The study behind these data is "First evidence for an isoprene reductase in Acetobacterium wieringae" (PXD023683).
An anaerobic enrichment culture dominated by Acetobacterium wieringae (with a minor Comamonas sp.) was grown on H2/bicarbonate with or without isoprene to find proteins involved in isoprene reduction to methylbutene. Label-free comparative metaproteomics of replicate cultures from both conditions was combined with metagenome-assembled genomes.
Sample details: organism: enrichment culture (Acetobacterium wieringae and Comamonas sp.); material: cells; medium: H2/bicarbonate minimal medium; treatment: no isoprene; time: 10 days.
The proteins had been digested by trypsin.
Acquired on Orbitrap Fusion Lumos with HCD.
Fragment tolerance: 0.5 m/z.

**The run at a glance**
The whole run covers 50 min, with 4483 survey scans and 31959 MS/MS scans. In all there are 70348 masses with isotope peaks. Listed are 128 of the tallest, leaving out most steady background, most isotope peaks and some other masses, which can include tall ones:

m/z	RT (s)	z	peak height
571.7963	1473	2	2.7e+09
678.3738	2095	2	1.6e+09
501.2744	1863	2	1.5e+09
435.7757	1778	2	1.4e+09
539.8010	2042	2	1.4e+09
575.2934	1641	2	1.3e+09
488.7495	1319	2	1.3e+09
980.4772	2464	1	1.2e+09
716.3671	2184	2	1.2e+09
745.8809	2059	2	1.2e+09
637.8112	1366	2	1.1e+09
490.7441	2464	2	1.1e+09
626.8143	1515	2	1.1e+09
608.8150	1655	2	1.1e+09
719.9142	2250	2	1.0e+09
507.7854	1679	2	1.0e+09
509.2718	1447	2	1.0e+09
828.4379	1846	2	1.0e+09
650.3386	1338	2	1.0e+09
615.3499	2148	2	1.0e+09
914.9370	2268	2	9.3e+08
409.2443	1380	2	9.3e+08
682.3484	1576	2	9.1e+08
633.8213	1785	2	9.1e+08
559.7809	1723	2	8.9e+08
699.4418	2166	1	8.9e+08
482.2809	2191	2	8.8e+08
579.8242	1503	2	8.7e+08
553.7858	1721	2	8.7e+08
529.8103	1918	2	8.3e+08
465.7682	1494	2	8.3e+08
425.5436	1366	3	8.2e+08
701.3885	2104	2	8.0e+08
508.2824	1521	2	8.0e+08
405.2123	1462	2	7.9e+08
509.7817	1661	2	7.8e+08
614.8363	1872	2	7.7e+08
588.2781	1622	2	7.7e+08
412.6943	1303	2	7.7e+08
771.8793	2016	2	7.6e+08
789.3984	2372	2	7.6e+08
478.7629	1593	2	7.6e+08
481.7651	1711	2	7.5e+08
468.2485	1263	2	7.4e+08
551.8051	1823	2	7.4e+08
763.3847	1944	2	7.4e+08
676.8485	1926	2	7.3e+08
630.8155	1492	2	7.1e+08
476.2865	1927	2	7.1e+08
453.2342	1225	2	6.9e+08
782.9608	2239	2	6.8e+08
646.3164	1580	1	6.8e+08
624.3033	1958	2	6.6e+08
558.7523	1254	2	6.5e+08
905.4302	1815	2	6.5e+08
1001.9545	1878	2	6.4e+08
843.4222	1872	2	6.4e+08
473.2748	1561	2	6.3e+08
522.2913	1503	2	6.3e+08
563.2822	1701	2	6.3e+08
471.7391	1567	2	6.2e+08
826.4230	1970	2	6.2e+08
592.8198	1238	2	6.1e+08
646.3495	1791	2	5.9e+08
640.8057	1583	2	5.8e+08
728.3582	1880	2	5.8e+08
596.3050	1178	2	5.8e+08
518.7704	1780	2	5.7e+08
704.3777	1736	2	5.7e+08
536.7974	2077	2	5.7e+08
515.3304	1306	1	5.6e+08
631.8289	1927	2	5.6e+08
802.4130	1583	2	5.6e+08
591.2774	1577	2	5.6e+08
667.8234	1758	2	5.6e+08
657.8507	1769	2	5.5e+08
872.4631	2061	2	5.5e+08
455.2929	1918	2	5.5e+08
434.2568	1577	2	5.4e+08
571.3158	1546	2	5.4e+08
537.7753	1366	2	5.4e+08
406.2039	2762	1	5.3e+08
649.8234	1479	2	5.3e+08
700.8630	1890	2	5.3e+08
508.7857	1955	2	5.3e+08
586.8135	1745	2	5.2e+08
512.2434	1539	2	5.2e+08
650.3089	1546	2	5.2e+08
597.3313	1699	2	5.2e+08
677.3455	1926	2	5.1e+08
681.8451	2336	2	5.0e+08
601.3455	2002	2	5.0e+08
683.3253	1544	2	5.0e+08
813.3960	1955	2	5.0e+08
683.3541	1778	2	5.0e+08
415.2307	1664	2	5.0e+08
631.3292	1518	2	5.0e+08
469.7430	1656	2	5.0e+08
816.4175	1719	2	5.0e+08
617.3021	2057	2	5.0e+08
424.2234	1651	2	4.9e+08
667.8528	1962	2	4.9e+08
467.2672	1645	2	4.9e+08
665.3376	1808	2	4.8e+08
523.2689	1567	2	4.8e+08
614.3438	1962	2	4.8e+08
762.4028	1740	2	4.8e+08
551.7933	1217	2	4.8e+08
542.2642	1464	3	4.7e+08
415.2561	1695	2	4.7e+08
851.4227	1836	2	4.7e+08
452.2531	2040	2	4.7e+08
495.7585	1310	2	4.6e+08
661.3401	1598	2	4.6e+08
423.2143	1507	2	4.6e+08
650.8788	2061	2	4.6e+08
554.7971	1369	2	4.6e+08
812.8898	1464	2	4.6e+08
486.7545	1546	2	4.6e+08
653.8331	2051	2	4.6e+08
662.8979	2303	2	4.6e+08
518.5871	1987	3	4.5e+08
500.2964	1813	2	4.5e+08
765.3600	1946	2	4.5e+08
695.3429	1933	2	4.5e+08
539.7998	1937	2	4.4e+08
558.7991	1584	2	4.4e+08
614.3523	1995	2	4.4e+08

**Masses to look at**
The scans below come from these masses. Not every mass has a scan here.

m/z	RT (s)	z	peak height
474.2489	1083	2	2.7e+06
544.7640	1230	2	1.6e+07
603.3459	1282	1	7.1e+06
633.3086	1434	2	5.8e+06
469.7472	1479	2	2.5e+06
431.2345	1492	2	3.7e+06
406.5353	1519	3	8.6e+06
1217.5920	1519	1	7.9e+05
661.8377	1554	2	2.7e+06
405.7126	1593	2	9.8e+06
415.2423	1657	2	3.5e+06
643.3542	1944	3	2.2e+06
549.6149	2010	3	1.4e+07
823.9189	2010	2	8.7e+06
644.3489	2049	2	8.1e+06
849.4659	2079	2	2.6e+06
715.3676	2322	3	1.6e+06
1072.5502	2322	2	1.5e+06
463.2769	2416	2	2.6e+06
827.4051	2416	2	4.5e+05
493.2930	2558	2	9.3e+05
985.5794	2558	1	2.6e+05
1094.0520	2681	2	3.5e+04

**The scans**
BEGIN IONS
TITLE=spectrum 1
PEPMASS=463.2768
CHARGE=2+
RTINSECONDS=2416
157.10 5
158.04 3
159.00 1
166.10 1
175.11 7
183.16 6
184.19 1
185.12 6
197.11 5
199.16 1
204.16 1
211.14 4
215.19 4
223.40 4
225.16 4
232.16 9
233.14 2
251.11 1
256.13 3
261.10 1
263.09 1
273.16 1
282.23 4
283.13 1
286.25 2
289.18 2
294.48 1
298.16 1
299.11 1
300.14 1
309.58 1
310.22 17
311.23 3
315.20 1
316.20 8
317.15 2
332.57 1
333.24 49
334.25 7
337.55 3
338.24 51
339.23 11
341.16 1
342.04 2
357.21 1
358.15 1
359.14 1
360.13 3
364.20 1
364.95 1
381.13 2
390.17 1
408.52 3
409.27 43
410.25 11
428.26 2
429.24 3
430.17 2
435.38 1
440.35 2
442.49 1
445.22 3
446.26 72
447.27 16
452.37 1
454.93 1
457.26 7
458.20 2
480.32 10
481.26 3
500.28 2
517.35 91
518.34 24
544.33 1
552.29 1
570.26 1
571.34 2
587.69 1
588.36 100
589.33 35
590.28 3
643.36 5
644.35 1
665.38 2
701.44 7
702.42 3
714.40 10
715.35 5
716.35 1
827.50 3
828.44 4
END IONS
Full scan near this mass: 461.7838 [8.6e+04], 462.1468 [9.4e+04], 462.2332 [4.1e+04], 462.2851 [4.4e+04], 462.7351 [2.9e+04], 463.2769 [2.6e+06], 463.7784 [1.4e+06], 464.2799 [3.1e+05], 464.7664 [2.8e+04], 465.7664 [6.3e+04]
Marked peaks:
ion	m/z
y6	588.36
y5	517.35
y4	446.26
b3	338.24
y3	333.24
b4	409.27
y6 13C	589.33
y5 13C	518.34
a3	310.22
y4 13C	447.27
b4 13C	410.25
b5	480.32
y2	232.16
y3-NH3	316.20
y1	175.11
y7	701.44
a2	197.11
y1-H2O	157.10
b2	225.16
b5 13C	481.26
y4-NH3	429.24
y7 13C	702.42
y5-NH3	500.28
y6-NH3	571.34
Sequence: [-17.0265]-QLIAAITGR
Confidence in the match: almost certain

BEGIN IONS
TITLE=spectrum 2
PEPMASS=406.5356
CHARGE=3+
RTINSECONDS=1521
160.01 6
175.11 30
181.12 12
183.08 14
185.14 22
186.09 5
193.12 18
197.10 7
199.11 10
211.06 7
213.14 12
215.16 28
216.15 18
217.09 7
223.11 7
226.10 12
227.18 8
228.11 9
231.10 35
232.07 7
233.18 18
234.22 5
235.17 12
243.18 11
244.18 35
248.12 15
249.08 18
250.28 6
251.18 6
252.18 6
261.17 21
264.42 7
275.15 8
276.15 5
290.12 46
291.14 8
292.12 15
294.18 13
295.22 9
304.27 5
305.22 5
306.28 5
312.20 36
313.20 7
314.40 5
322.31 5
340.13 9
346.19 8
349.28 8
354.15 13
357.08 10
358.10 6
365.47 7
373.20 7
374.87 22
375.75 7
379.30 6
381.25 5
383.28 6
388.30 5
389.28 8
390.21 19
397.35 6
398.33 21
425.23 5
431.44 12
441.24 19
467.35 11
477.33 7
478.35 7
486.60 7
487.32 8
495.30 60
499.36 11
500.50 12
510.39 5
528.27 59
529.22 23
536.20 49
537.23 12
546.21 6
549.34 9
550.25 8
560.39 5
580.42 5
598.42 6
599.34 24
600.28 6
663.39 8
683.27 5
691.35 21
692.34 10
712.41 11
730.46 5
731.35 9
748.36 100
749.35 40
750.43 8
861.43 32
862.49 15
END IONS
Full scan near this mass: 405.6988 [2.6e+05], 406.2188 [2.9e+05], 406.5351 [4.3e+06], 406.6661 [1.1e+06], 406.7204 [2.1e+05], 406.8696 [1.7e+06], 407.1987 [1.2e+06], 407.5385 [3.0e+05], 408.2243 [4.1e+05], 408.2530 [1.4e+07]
Marked peaks:
ion	m/z
y6	748.36
y4	528.27
y6 13C	749.35
y2	312.20
y5^3	231.10
y7	861.43
y1	175.11
y4 13C	529.22
y6^2	374.87
y5	691.35
y3	441.24
y7 13C	862.49
y2-H2O	294.18
y7^2	431.44
y5 13C	692.34
b3-NH3	340.13
b2	228.11
y6-NH3	731.35
Sequence: LNELGYSEHR
Confidence in the match: almost certain

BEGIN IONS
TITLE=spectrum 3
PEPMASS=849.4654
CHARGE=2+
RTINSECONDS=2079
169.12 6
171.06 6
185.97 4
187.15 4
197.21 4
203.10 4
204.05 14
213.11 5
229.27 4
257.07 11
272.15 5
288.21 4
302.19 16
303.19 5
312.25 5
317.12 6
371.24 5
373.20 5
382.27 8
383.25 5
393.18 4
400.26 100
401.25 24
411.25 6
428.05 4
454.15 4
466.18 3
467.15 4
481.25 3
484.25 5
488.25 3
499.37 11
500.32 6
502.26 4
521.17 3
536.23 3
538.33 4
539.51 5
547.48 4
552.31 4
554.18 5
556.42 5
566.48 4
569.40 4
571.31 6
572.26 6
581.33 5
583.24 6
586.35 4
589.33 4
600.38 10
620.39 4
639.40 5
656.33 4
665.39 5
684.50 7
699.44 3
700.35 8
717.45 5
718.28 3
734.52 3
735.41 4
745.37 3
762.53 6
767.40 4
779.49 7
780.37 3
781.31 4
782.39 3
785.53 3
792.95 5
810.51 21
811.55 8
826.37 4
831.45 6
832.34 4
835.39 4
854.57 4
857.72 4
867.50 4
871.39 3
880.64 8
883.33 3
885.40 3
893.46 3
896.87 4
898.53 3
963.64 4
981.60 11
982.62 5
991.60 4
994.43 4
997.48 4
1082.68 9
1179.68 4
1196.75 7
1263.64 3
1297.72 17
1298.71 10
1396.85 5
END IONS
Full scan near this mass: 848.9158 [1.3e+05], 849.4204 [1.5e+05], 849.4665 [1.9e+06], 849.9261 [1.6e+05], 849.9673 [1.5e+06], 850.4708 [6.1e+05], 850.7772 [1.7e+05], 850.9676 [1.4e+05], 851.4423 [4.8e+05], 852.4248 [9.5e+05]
Marked peaks:
ion	m/z
y4	400.26
b4	401.25
y8	810.51
y13	1297.72
b3	302.19
y2	204.05
y5	499.37
y10	981.60
y6	600.38
b13	1298.71
y11	1082.68
y8 13C	811.55
b7-NH3	700.35
y4-H2O	382.27
y12	1196.75
b2	171.06
y3	303.19
b5-H2O	484.25
b7	717.45
y14	1396.85
y10 13C	982.62
a4	373.20
b5	502.26
y12-NH3	1179.68
y10-H2O	963.64
b9-NH3	871.39
Sequence: GLMVTNTGNPITVPVGK
Confidence in the match: almost certain

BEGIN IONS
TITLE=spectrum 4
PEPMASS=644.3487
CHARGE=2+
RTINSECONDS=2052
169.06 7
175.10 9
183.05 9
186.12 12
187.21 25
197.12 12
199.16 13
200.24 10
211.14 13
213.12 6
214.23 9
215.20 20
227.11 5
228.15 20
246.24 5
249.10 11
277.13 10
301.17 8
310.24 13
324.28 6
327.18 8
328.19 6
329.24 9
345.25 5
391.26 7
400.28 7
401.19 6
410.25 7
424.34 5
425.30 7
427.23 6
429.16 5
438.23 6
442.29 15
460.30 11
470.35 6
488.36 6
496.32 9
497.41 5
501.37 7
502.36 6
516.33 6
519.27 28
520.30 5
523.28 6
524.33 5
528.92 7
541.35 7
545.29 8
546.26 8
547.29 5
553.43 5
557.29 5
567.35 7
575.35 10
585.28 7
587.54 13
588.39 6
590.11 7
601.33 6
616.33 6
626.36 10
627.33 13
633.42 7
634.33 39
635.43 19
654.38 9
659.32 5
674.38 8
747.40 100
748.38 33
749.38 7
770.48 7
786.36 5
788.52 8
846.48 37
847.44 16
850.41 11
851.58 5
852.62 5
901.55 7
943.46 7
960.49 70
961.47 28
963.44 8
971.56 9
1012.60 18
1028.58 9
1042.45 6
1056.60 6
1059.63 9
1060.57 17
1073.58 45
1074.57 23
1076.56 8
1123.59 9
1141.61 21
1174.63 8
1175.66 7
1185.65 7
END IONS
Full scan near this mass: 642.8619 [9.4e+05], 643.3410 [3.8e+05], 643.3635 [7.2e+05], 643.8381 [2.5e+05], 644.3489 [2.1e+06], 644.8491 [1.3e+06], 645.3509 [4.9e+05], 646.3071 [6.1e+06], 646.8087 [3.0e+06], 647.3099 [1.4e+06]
Marked peaks:
ion	m/z
y6	747.40
y8	960.49
y9	1073.58
y5	634.33
y7	846.48
y6 13C	748.38
y4	519.27
y8 13C	961.47
a2	187.21
y9 13C	1074.57
b2	215.20
y7 13C	847.44
b4	442.29
b3-H2O	310.24
b2-H2O	197.12
y1	175.10
b6	654.38
y10	1174.63
b4-NH3	425.30
y3	391.26
b5	541.35
y8-NH3	943.46
y10 13C	1175.66
y5-H2O	616.33
y9-NH3	1056.60
b5-H2O	523.28
b4-H2O	424.34
y4 13C	520.30
Sequence: LTLNVLDQSER
Confidence in the match: almost certain

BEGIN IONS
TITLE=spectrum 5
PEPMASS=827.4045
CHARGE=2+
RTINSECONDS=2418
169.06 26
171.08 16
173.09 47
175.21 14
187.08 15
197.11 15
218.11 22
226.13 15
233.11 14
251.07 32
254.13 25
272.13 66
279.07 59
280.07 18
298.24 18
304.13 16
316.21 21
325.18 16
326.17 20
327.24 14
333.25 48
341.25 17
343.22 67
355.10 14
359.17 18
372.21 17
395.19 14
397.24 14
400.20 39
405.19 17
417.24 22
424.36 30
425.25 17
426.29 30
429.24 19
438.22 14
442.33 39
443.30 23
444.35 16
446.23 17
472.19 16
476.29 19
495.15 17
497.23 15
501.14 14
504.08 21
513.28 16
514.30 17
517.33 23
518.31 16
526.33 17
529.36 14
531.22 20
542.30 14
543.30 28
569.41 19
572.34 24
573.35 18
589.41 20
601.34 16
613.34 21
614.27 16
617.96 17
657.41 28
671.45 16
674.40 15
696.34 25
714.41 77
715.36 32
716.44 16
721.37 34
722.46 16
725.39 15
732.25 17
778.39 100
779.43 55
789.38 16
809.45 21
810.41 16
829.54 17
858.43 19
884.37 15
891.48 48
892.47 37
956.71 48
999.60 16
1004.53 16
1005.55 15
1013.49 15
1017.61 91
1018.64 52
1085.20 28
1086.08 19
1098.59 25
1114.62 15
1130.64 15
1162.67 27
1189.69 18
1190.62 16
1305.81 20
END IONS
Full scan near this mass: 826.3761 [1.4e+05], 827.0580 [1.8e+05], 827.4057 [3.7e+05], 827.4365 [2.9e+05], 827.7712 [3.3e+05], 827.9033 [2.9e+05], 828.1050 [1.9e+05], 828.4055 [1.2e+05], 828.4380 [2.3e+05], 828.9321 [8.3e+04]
Marked peaks:
ion	m/z
y9	1017.61
b2	279.07
y9 13C	1018.64
a2	251.07
y5-NH3	572.34
b5-H2O	504.08
y5	589.41
y4	476.29
y11	1189.69
y11 13C	1190.62
y9-H2O	999.60
y10-H2O	1114.62
Sequence: YDADGDPAFLIESLK
Confidence in the match: highly likely

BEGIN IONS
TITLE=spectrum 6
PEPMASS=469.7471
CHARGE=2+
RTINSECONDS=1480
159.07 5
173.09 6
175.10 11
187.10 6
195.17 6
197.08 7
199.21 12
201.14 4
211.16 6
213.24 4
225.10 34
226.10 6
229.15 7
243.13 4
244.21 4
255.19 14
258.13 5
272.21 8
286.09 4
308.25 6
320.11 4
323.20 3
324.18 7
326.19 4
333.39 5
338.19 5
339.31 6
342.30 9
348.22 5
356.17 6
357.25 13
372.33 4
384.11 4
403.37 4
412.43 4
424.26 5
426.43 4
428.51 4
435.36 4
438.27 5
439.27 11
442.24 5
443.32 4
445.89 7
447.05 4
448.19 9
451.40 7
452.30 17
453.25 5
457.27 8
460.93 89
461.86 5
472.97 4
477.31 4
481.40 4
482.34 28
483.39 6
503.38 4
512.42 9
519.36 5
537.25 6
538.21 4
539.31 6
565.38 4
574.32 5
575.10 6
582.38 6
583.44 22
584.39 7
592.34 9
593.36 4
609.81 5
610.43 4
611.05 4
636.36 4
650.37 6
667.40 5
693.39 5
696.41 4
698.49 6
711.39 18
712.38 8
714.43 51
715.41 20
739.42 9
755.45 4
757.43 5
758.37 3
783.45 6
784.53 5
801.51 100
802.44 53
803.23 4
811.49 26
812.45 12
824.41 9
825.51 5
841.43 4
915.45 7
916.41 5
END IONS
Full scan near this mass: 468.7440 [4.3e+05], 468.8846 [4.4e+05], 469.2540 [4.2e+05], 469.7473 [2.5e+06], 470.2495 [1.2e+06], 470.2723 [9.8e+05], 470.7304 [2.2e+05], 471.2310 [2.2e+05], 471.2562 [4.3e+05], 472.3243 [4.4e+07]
Marked peaks:
ion	m/z
y7	801.51
p-H2O^2	460.93
y7 13C	802.44
y6	714.43
b2	225.10
y4	482.34
y5	583.44
y6 13C	715.41
y2-NH3	255.19
b4-H2O	439.27
y1	175.10
y2	272.21
b4	457.27
y5 13C	584.39
y7-H2O	783.45
y4 13C	483.39
b3	356.17
b6	667.40
b3-H2O	338.19
y6-H2O	696.41
y5-H2O	565.38
Sequence: HSMTPIPR
Confidence in the match: almost certain

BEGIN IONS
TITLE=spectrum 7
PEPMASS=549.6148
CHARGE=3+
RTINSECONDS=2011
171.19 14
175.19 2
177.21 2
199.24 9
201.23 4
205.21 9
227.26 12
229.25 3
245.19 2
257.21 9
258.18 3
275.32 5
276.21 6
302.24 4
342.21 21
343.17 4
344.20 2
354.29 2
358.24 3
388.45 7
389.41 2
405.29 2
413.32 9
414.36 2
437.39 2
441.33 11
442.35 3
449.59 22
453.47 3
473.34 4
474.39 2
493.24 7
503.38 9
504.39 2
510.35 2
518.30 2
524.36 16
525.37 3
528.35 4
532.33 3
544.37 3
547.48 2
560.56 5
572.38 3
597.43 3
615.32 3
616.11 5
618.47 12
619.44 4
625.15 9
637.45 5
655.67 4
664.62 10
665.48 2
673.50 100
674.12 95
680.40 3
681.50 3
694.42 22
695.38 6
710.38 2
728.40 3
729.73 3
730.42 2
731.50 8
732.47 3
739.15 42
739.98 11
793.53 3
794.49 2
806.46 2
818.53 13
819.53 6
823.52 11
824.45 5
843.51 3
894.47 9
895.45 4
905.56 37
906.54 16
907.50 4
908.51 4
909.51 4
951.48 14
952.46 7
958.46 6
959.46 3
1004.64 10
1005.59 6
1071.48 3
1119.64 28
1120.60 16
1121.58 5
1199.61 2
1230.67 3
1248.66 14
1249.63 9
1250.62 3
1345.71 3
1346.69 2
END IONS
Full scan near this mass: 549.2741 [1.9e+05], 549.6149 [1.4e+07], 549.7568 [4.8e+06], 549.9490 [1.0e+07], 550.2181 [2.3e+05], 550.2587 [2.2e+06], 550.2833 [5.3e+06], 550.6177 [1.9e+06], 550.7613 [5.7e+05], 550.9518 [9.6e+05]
Marked peaks:
ion	m/z
y12^2	673.50
y13^2	739.15
y8	905.56
y10	1119.64
y12^3 or b9-H2O^2	449.59
y8 13C	906.54
y10 13C	1120.60
y11	1248.66
b2	171.19
y7	818.53
y5	618.47
y9	1004.64
y12-H2O^2	664.62
y11 13C	1249.63
y11^2	625.15
y4	503.38
y2-H2O	257.21
y6	731.50
y3	388.45
y9 13C	1005.59
y7 13C	819.53
y2	275.32
y10^2	560.56
b5	528.35
y5 13C	619.44
b3	302.24
y6 13C	732.47
y8^2	453.47
y12	1345.71
y11-H2O	1230.67
y12 13C	1346.69
y3 13C	389.41
y4 13C	504.39
b5-H2O	510.35
Sequence: GLMPEDVSSLDDLKK
Confidence in the match: almost certain

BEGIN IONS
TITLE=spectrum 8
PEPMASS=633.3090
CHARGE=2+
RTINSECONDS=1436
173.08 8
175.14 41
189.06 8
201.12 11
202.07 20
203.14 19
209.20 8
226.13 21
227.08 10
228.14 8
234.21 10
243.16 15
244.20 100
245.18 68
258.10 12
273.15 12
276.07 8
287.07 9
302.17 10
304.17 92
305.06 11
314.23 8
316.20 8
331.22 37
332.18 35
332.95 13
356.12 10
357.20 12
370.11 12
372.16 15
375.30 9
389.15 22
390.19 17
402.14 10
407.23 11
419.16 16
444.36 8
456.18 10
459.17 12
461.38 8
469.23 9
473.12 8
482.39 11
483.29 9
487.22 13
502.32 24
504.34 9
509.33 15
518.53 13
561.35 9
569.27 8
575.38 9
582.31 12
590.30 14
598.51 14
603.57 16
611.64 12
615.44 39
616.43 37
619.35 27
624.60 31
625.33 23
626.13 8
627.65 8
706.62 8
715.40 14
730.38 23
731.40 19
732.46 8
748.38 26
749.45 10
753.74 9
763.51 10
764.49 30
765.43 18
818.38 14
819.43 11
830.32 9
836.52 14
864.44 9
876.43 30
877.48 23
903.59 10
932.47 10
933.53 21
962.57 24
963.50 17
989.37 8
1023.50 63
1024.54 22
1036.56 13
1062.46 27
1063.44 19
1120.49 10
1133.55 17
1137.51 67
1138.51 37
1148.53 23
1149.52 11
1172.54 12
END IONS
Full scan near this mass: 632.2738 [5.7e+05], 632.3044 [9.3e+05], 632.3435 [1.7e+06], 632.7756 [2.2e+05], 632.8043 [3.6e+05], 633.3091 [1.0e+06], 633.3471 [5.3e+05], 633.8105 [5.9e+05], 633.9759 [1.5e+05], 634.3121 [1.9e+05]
Marked peaks:
ion	m/z
y2	304.17
y9	1137.51
y8	1023.50
y1	175.14
y9 13C	1138.51
p-H2O^2	624.60
y7	876.43
y5	619.35
y6 or b6	748.38
b8	962.57
b6-H2O or y6-H2O	730.38
y8 13C	1024.54
b2-NH3	226.13
b3	390.19
b8 13C	963.50
y3	419.16
b2	243.16
b3-H2O	372.16
y9-NH3	1120.49
y3-NH3	402.14
y9^2	569.27
Sequence: KNFQETVDER
Confidence in the match: almost certain

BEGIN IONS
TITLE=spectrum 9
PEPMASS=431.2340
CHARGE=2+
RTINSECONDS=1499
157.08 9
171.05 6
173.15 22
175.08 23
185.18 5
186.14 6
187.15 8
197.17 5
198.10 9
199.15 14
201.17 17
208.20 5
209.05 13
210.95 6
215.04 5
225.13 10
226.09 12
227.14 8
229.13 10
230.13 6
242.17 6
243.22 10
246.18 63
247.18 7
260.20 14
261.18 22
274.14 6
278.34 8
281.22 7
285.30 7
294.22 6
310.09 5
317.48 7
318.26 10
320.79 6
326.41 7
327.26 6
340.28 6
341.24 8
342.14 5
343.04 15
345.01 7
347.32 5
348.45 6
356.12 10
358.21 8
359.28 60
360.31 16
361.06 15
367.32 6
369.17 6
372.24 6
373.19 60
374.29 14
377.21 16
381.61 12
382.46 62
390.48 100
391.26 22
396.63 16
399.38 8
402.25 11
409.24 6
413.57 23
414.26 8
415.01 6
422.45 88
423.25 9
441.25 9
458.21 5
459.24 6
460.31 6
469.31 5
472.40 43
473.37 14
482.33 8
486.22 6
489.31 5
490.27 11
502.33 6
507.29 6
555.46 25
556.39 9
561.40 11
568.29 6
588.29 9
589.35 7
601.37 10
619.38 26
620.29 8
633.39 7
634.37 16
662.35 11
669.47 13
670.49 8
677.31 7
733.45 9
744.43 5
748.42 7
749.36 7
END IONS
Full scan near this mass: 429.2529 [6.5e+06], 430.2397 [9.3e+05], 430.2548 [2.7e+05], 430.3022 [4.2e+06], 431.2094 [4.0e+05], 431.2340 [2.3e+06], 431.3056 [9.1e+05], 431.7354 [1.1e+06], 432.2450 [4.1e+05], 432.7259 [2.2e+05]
Marked peaks:
ion	m/z
p-H2O^2	422.45
y2	246.18
b3-NH3	373.19
y3	359.28
y4	472.40
y5	619.38
y1	175.08
y3 13C	360.31
b3-NH3 13C	374.29
y4 13C	473.37
b2-NH3	226.09
y2-NH3	229.13
b2-H2O	225.13
b2	243.22
y6	733.45
y5 13C	620.29
y3-H2O	341.24
b4-NH3	486.22
b3-H2O	372.24
a2	215.04
Sequence: QNM[+15.9949]LIAR
Confidence in the match: almost certain

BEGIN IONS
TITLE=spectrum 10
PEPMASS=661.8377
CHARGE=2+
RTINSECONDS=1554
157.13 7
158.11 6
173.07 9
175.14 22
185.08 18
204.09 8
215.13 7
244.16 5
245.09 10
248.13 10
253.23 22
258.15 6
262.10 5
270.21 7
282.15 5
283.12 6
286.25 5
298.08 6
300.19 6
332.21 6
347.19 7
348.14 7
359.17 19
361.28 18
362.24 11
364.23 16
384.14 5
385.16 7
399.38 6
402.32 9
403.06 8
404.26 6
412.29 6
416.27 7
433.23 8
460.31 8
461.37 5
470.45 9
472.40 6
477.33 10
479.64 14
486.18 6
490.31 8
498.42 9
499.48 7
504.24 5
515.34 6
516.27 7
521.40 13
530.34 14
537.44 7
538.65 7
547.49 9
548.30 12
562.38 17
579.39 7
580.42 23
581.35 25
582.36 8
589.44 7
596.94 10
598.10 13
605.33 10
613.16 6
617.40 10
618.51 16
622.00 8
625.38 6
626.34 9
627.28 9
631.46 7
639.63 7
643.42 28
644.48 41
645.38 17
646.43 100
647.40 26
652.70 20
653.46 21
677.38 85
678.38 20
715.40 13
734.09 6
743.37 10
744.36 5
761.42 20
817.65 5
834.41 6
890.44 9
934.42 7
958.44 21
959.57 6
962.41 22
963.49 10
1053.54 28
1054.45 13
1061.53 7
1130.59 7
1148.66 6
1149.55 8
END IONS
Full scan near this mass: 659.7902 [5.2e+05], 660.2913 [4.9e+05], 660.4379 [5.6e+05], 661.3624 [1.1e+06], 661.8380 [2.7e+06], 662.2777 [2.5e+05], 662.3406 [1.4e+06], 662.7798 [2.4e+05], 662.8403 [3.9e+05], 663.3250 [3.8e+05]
Marked peaks:
ion	m/z
y6	646.43
b5	677.38
y9	1053.54
y6 13C	647.40
b2-NH3	253.23
b8	962.41
y1	175.14
b5 13C	678.38
y7	761.42
y3	361.28
b4	562.38
y9 13C	1054.45
b8 13C	963.49
y7-H2O	743.37
y10^2	605.33
y8	890.44
y4	490.31
b3	433.23
y1-H2O	157.13
b10-H2O	1130.59
y5	589.44
b9	1061.53
b3-NH3	416.27
b2	270.21
b10	1148.66
y4-H2O	472.40
y2-H2O	244.16
y2	262.10
Sequence: IRYEN[+0.9840]GVEVSR
Confidence in the match: almost certain

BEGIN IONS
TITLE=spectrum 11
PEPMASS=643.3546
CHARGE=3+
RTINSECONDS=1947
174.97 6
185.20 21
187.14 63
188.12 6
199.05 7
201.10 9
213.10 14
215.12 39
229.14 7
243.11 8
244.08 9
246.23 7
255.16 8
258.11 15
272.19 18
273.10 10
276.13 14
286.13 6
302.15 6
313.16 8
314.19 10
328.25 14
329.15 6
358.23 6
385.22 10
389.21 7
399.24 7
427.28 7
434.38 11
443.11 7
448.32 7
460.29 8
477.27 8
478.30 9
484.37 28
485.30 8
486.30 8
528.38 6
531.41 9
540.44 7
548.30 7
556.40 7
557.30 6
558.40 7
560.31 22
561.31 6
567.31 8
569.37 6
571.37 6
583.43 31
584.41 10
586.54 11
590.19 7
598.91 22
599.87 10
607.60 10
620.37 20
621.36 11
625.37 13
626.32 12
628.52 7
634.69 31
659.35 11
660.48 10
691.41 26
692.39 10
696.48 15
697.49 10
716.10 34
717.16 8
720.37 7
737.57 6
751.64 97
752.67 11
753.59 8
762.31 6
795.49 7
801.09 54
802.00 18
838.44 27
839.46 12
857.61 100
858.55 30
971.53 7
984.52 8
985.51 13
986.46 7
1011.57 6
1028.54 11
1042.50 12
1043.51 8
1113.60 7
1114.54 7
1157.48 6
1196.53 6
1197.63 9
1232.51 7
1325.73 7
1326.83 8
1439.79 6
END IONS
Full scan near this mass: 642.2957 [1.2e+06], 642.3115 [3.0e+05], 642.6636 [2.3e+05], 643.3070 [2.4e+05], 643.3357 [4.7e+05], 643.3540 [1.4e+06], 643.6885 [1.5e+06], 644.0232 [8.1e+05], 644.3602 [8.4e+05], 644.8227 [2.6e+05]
Marked peaks:
ion	m/z
y16^2	857.61
y14^2	751.64
a2	187.14
y15^2	801.09
b2	215.12
y13^2	716.10
y12^2 or b12^2	634.69
b9-H2O^2	484.37
y11^2	598.91
y2-H2O	258.11
y2	276.13
b3	328.25
b9	985.51
y5	531.41
y4	460.29
b4	427.28
y3	389.21
b9 13C	986.46
y11	1196.53
Sequence: TILVAYAPRPEGEAALEK
Confidence in the match: almost certain

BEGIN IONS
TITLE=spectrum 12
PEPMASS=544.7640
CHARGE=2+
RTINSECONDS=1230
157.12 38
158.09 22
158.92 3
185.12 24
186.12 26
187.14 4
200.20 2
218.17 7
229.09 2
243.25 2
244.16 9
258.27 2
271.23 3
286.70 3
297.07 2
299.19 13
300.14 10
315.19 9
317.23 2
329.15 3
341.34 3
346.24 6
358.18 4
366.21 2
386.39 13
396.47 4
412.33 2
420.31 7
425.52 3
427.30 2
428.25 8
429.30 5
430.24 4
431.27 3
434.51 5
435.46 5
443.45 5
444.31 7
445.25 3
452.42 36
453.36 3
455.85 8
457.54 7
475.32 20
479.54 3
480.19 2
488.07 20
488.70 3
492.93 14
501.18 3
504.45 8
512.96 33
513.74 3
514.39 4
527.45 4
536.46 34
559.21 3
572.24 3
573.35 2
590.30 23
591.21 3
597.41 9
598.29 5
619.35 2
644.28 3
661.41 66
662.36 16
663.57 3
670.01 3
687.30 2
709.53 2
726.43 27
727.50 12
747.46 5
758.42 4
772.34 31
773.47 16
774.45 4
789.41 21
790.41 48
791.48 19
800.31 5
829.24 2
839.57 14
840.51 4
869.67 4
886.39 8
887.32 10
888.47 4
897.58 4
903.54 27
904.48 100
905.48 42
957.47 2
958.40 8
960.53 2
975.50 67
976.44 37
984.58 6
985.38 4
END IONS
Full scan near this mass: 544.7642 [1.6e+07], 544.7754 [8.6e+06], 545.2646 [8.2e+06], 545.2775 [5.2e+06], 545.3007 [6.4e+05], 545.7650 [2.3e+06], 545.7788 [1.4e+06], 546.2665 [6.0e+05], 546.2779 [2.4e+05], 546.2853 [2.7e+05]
Marked peaks:
ion	m/z
y8	904.48
y9	975.50
y6	661.41
y8 13C	905.48
a2	157.12
y9 13C	976.44
b7-NH3	726.43
b2	185.12
y5	590.30
y7	789.41
y4	475.32
y6 13C	662.36
y7-H2O^2	386.39
b7-NH3 13C	727.50
b4	428.25
y2	218.17
y3	346.24
y5 13C	591.21
y2-H2O	200.20
y9-H2O	957.47
Sequence: IADQADEQAK
Confidence in the match: almost certain

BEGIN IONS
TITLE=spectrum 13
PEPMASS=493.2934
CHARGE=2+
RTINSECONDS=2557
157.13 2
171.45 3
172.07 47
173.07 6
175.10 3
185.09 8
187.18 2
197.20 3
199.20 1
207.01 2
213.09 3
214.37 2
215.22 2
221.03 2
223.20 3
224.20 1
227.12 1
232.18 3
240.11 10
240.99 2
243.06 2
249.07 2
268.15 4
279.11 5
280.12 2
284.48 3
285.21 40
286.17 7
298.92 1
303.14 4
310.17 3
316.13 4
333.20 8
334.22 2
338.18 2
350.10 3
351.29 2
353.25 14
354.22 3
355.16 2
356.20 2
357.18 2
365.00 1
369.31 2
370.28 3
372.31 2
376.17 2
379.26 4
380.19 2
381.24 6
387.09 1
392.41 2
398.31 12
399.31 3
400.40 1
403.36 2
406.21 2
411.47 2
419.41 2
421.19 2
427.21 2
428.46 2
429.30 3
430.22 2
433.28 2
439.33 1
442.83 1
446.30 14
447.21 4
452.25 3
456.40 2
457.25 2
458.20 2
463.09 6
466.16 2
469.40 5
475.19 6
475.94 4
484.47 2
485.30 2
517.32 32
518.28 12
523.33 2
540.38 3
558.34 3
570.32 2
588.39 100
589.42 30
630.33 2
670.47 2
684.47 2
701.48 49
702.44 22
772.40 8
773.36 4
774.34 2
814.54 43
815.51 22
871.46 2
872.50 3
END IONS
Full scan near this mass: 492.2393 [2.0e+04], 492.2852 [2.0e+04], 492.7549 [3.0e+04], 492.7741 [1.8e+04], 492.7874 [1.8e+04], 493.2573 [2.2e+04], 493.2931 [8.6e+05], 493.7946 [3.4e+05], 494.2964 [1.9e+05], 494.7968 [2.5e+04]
Against scan 1, the neutral mass is about 60.03 Da heavier. Shared peaks include that scan's y1, y2, y3, y4, y5, y6 and y7. Shifted by that mass: scan 1's b2 to 285.21, b3 to 398.31, b4 to 469.40, b5 to 540.38.
Marked peaks:
ion	m/z
y6	588.39
y7	701.48
b1	172.07
y8	814.54
b2	285.21
y5	517.32
y6 13C	589.42
y8 13C	815.51
y7 13C	702.44
y4	446.30
b3	398.31
y5 13C	518.28
y3	333.20
b3-NH3	381.24
b4	469.40
y4 13C	447.21
b2-NH3	268.15
y2	232.18
y1	175.10
b4-NH3	452.25
b3 13C	399.31
y4-NH3	429.30
a3	370.28
b5	540.38
Sequence: [+43.0058]-QLIAAITGR
Confidence in the match: highly likely

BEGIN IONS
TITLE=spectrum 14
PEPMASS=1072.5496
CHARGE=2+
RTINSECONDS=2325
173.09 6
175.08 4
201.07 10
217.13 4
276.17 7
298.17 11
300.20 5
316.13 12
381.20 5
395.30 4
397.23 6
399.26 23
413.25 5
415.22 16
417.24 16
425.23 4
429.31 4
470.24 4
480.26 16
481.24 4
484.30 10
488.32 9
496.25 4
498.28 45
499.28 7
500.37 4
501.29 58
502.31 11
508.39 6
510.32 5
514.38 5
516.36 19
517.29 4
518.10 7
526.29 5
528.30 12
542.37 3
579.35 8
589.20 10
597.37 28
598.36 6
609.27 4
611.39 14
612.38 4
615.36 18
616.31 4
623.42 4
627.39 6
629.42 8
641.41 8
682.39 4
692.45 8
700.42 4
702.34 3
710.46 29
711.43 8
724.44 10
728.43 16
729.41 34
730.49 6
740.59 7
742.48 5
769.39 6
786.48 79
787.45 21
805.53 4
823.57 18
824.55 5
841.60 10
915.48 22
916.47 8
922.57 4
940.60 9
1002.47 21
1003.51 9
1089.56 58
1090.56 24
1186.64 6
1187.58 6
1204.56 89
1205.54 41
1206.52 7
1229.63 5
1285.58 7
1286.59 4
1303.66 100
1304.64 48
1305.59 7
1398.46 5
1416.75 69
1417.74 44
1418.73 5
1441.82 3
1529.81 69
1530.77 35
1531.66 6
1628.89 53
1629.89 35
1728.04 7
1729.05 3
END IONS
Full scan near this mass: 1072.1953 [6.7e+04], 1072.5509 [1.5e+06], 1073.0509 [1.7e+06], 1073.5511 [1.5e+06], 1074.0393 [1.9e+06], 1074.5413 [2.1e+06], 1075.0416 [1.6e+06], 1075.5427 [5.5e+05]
Marked peaks:
ion	m/z
y12	1303.66
y11	1204.56
y7	786.48
y14	1529.81
y13	1416.75
y4	501.29
y10	1089.56
y15	1628.89
y12 13C	1304.64
b5-H2O	498.28
y13 13C	1417.74
y11 13C	1205.54
y15 13C	1629.89
y14 13C	1530.77
y6	729.41
b7-H2O	710.46
b6-H2O	597.37
y10 13C	1090.56
b4-H2O	399.26
y8	915.48
y9	1002.47
y7 13C	787.45
b5	516.36
b6	615.36
b8-H2O	823.57
b4	417.24
b7	728.43
b3	316.13
y4 13C	502.31
b3-H2O	298.17
b2	201.07
b8	841.60
y4-NH3	484.30
b9	940.60
a5	488.32
y9 13C	1003.51
y8 13C	916.47
y2	276.17
y16	1728.04
y12-H2O	1285.58
y6 13C	730.49
a2	173.09
y11-NH3	1187.58
y7-NH3	769.39
y11-H2O	1186.64
b12	1229.63
a7	700.42
b9-H2O	922.57
b6 13C	616.31
y1	175.08
b5 13C	517.29
y16 13C	1729.05
Sequence: TVDTVVLLVDSSEGPMPQTR
Confidence in the match: almost certain

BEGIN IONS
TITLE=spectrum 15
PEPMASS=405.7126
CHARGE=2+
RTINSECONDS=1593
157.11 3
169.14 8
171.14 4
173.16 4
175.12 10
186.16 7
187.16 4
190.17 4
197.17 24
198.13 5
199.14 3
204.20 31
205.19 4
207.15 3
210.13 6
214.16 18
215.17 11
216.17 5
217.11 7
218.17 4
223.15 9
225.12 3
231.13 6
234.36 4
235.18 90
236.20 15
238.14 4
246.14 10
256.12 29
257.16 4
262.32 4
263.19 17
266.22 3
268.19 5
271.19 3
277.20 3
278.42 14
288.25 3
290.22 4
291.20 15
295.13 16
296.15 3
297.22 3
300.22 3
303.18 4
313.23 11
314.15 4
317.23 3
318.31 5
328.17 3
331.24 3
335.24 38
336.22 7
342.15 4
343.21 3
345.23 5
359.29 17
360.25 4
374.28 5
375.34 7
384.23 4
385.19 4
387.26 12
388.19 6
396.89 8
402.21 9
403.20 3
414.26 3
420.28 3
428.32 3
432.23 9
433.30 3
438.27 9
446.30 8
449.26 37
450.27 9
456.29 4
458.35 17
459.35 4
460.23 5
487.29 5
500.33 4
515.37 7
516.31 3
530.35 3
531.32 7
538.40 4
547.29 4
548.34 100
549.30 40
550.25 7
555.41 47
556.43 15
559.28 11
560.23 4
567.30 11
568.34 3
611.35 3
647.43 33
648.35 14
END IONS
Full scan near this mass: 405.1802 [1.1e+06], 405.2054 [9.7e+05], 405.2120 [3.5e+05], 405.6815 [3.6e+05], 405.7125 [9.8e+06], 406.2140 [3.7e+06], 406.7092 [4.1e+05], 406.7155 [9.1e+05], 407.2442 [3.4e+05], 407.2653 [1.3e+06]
Marked peaks:
ion	m/z
y5	548.34
a2	235.18
y5 13C	549.30
y3	335.24
y4	449.26
y6	647.43
y2	204.20
b2	263.19
b4-H2O	458.35
y6 13C	648.35
y4-NH3	432.23
y4 13C	450.27
y4-NH3 13C	433.30
Sequence: YVVNMGK
Confidence in the match: highly likely

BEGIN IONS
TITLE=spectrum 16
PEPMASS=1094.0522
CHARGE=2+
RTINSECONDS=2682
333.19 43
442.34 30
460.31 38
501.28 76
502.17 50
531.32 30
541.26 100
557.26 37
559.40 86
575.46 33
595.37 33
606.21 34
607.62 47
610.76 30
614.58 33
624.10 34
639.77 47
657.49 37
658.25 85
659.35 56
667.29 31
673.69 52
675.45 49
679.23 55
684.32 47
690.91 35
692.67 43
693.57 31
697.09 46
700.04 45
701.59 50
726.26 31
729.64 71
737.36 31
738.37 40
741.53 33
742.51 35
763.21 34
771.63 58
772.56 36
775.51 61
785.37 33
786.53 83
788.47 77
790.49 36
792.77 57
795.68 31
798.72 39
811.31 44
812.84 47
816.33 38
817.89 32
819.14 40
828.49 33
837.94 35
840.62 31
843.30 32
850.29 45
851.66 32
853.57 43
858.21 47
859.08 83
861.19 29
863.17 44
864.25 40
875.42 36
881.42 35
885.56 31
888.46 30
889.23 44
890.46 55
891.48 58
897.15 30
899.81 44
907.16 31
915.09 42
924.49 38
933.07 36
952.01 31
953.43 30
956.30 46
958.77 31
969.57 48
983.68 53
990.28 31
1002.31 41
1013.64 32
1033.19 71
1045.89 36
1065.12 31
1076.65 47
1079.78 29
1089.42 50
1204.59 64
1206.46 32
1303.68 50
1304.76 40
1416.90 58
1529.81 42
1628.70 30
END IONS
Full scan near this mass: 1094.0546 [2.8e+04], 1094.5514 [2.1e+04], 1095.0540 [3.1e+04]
Compared with scan 14, this peptide measures about 43.01 Da heavier. Recurring here: that scan's y6, y7, y10, y11, y12, y13, y14 and y15. Moved by the same mass: scan 14's b4 to 460.31, b5 to 559.40, b6 to 658.25, b7 to 771.63, b9 to 983.68.
Marked peaks:
ion	m/z
b5	559.40
b6	658.25
y7	786.53
y4	501.28
y6	729.64
y11	1204.59
b7	771.63
y13	1416.90
b9	983.68
y10	1089.42
y12	1303.68
y14	1529.81
y12 13C	1304.76
b4	460.31
b7 13C	772.56
y15	1628.70
a5	531.32
Sequence: [+43.0058]-TVDTVVLLVDSSEGPMPQTR
Confidence in the match: highly likely

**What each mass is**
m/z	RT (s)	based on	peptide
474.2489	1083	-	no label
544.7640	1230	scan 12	IADQADEQAK
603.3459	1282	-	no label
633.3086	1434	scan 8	KNFQETVDER
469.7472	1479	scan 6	HSMTPIPR
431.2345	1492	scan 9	QNM[+15.9949]LIAR
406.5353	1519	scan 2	LNELGYSEHR
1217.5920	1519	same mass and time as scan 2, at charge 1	LNELGYSEHR
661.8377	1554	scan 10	IRYEN[+0.9840]GVEVSR
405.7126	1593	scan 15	YVVNMGK
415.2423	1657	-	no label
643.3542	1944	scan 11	TILVAYAPRPEGEAALEK
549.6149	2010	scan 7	GLMPEDVSSLDDLKK
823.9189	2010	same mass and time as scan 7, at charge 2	GLMPEDVSSLDDLKK
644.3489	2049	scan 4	LTLNVLDQSER
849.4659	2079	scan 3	GLMVTNTGNPITVPVGK
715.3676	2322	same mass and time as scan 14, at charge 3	TVDTVVLLVDSSEGPMPQTR
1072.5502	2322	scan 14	TVDTVVLLVDSSEGPMPQTR
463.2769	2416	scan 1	[-17.0265]-QLIAAITGR
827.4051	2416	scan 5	YDADGDPAFLIESLK
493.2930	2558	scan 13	[+43.0058]-QLIAAITGR
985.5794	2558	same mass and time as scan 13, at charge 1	[+43.0058]-QLIAAITGR
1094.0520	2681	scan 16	[+43.0058]-TVDTVVLLVDSSEGPMPQTR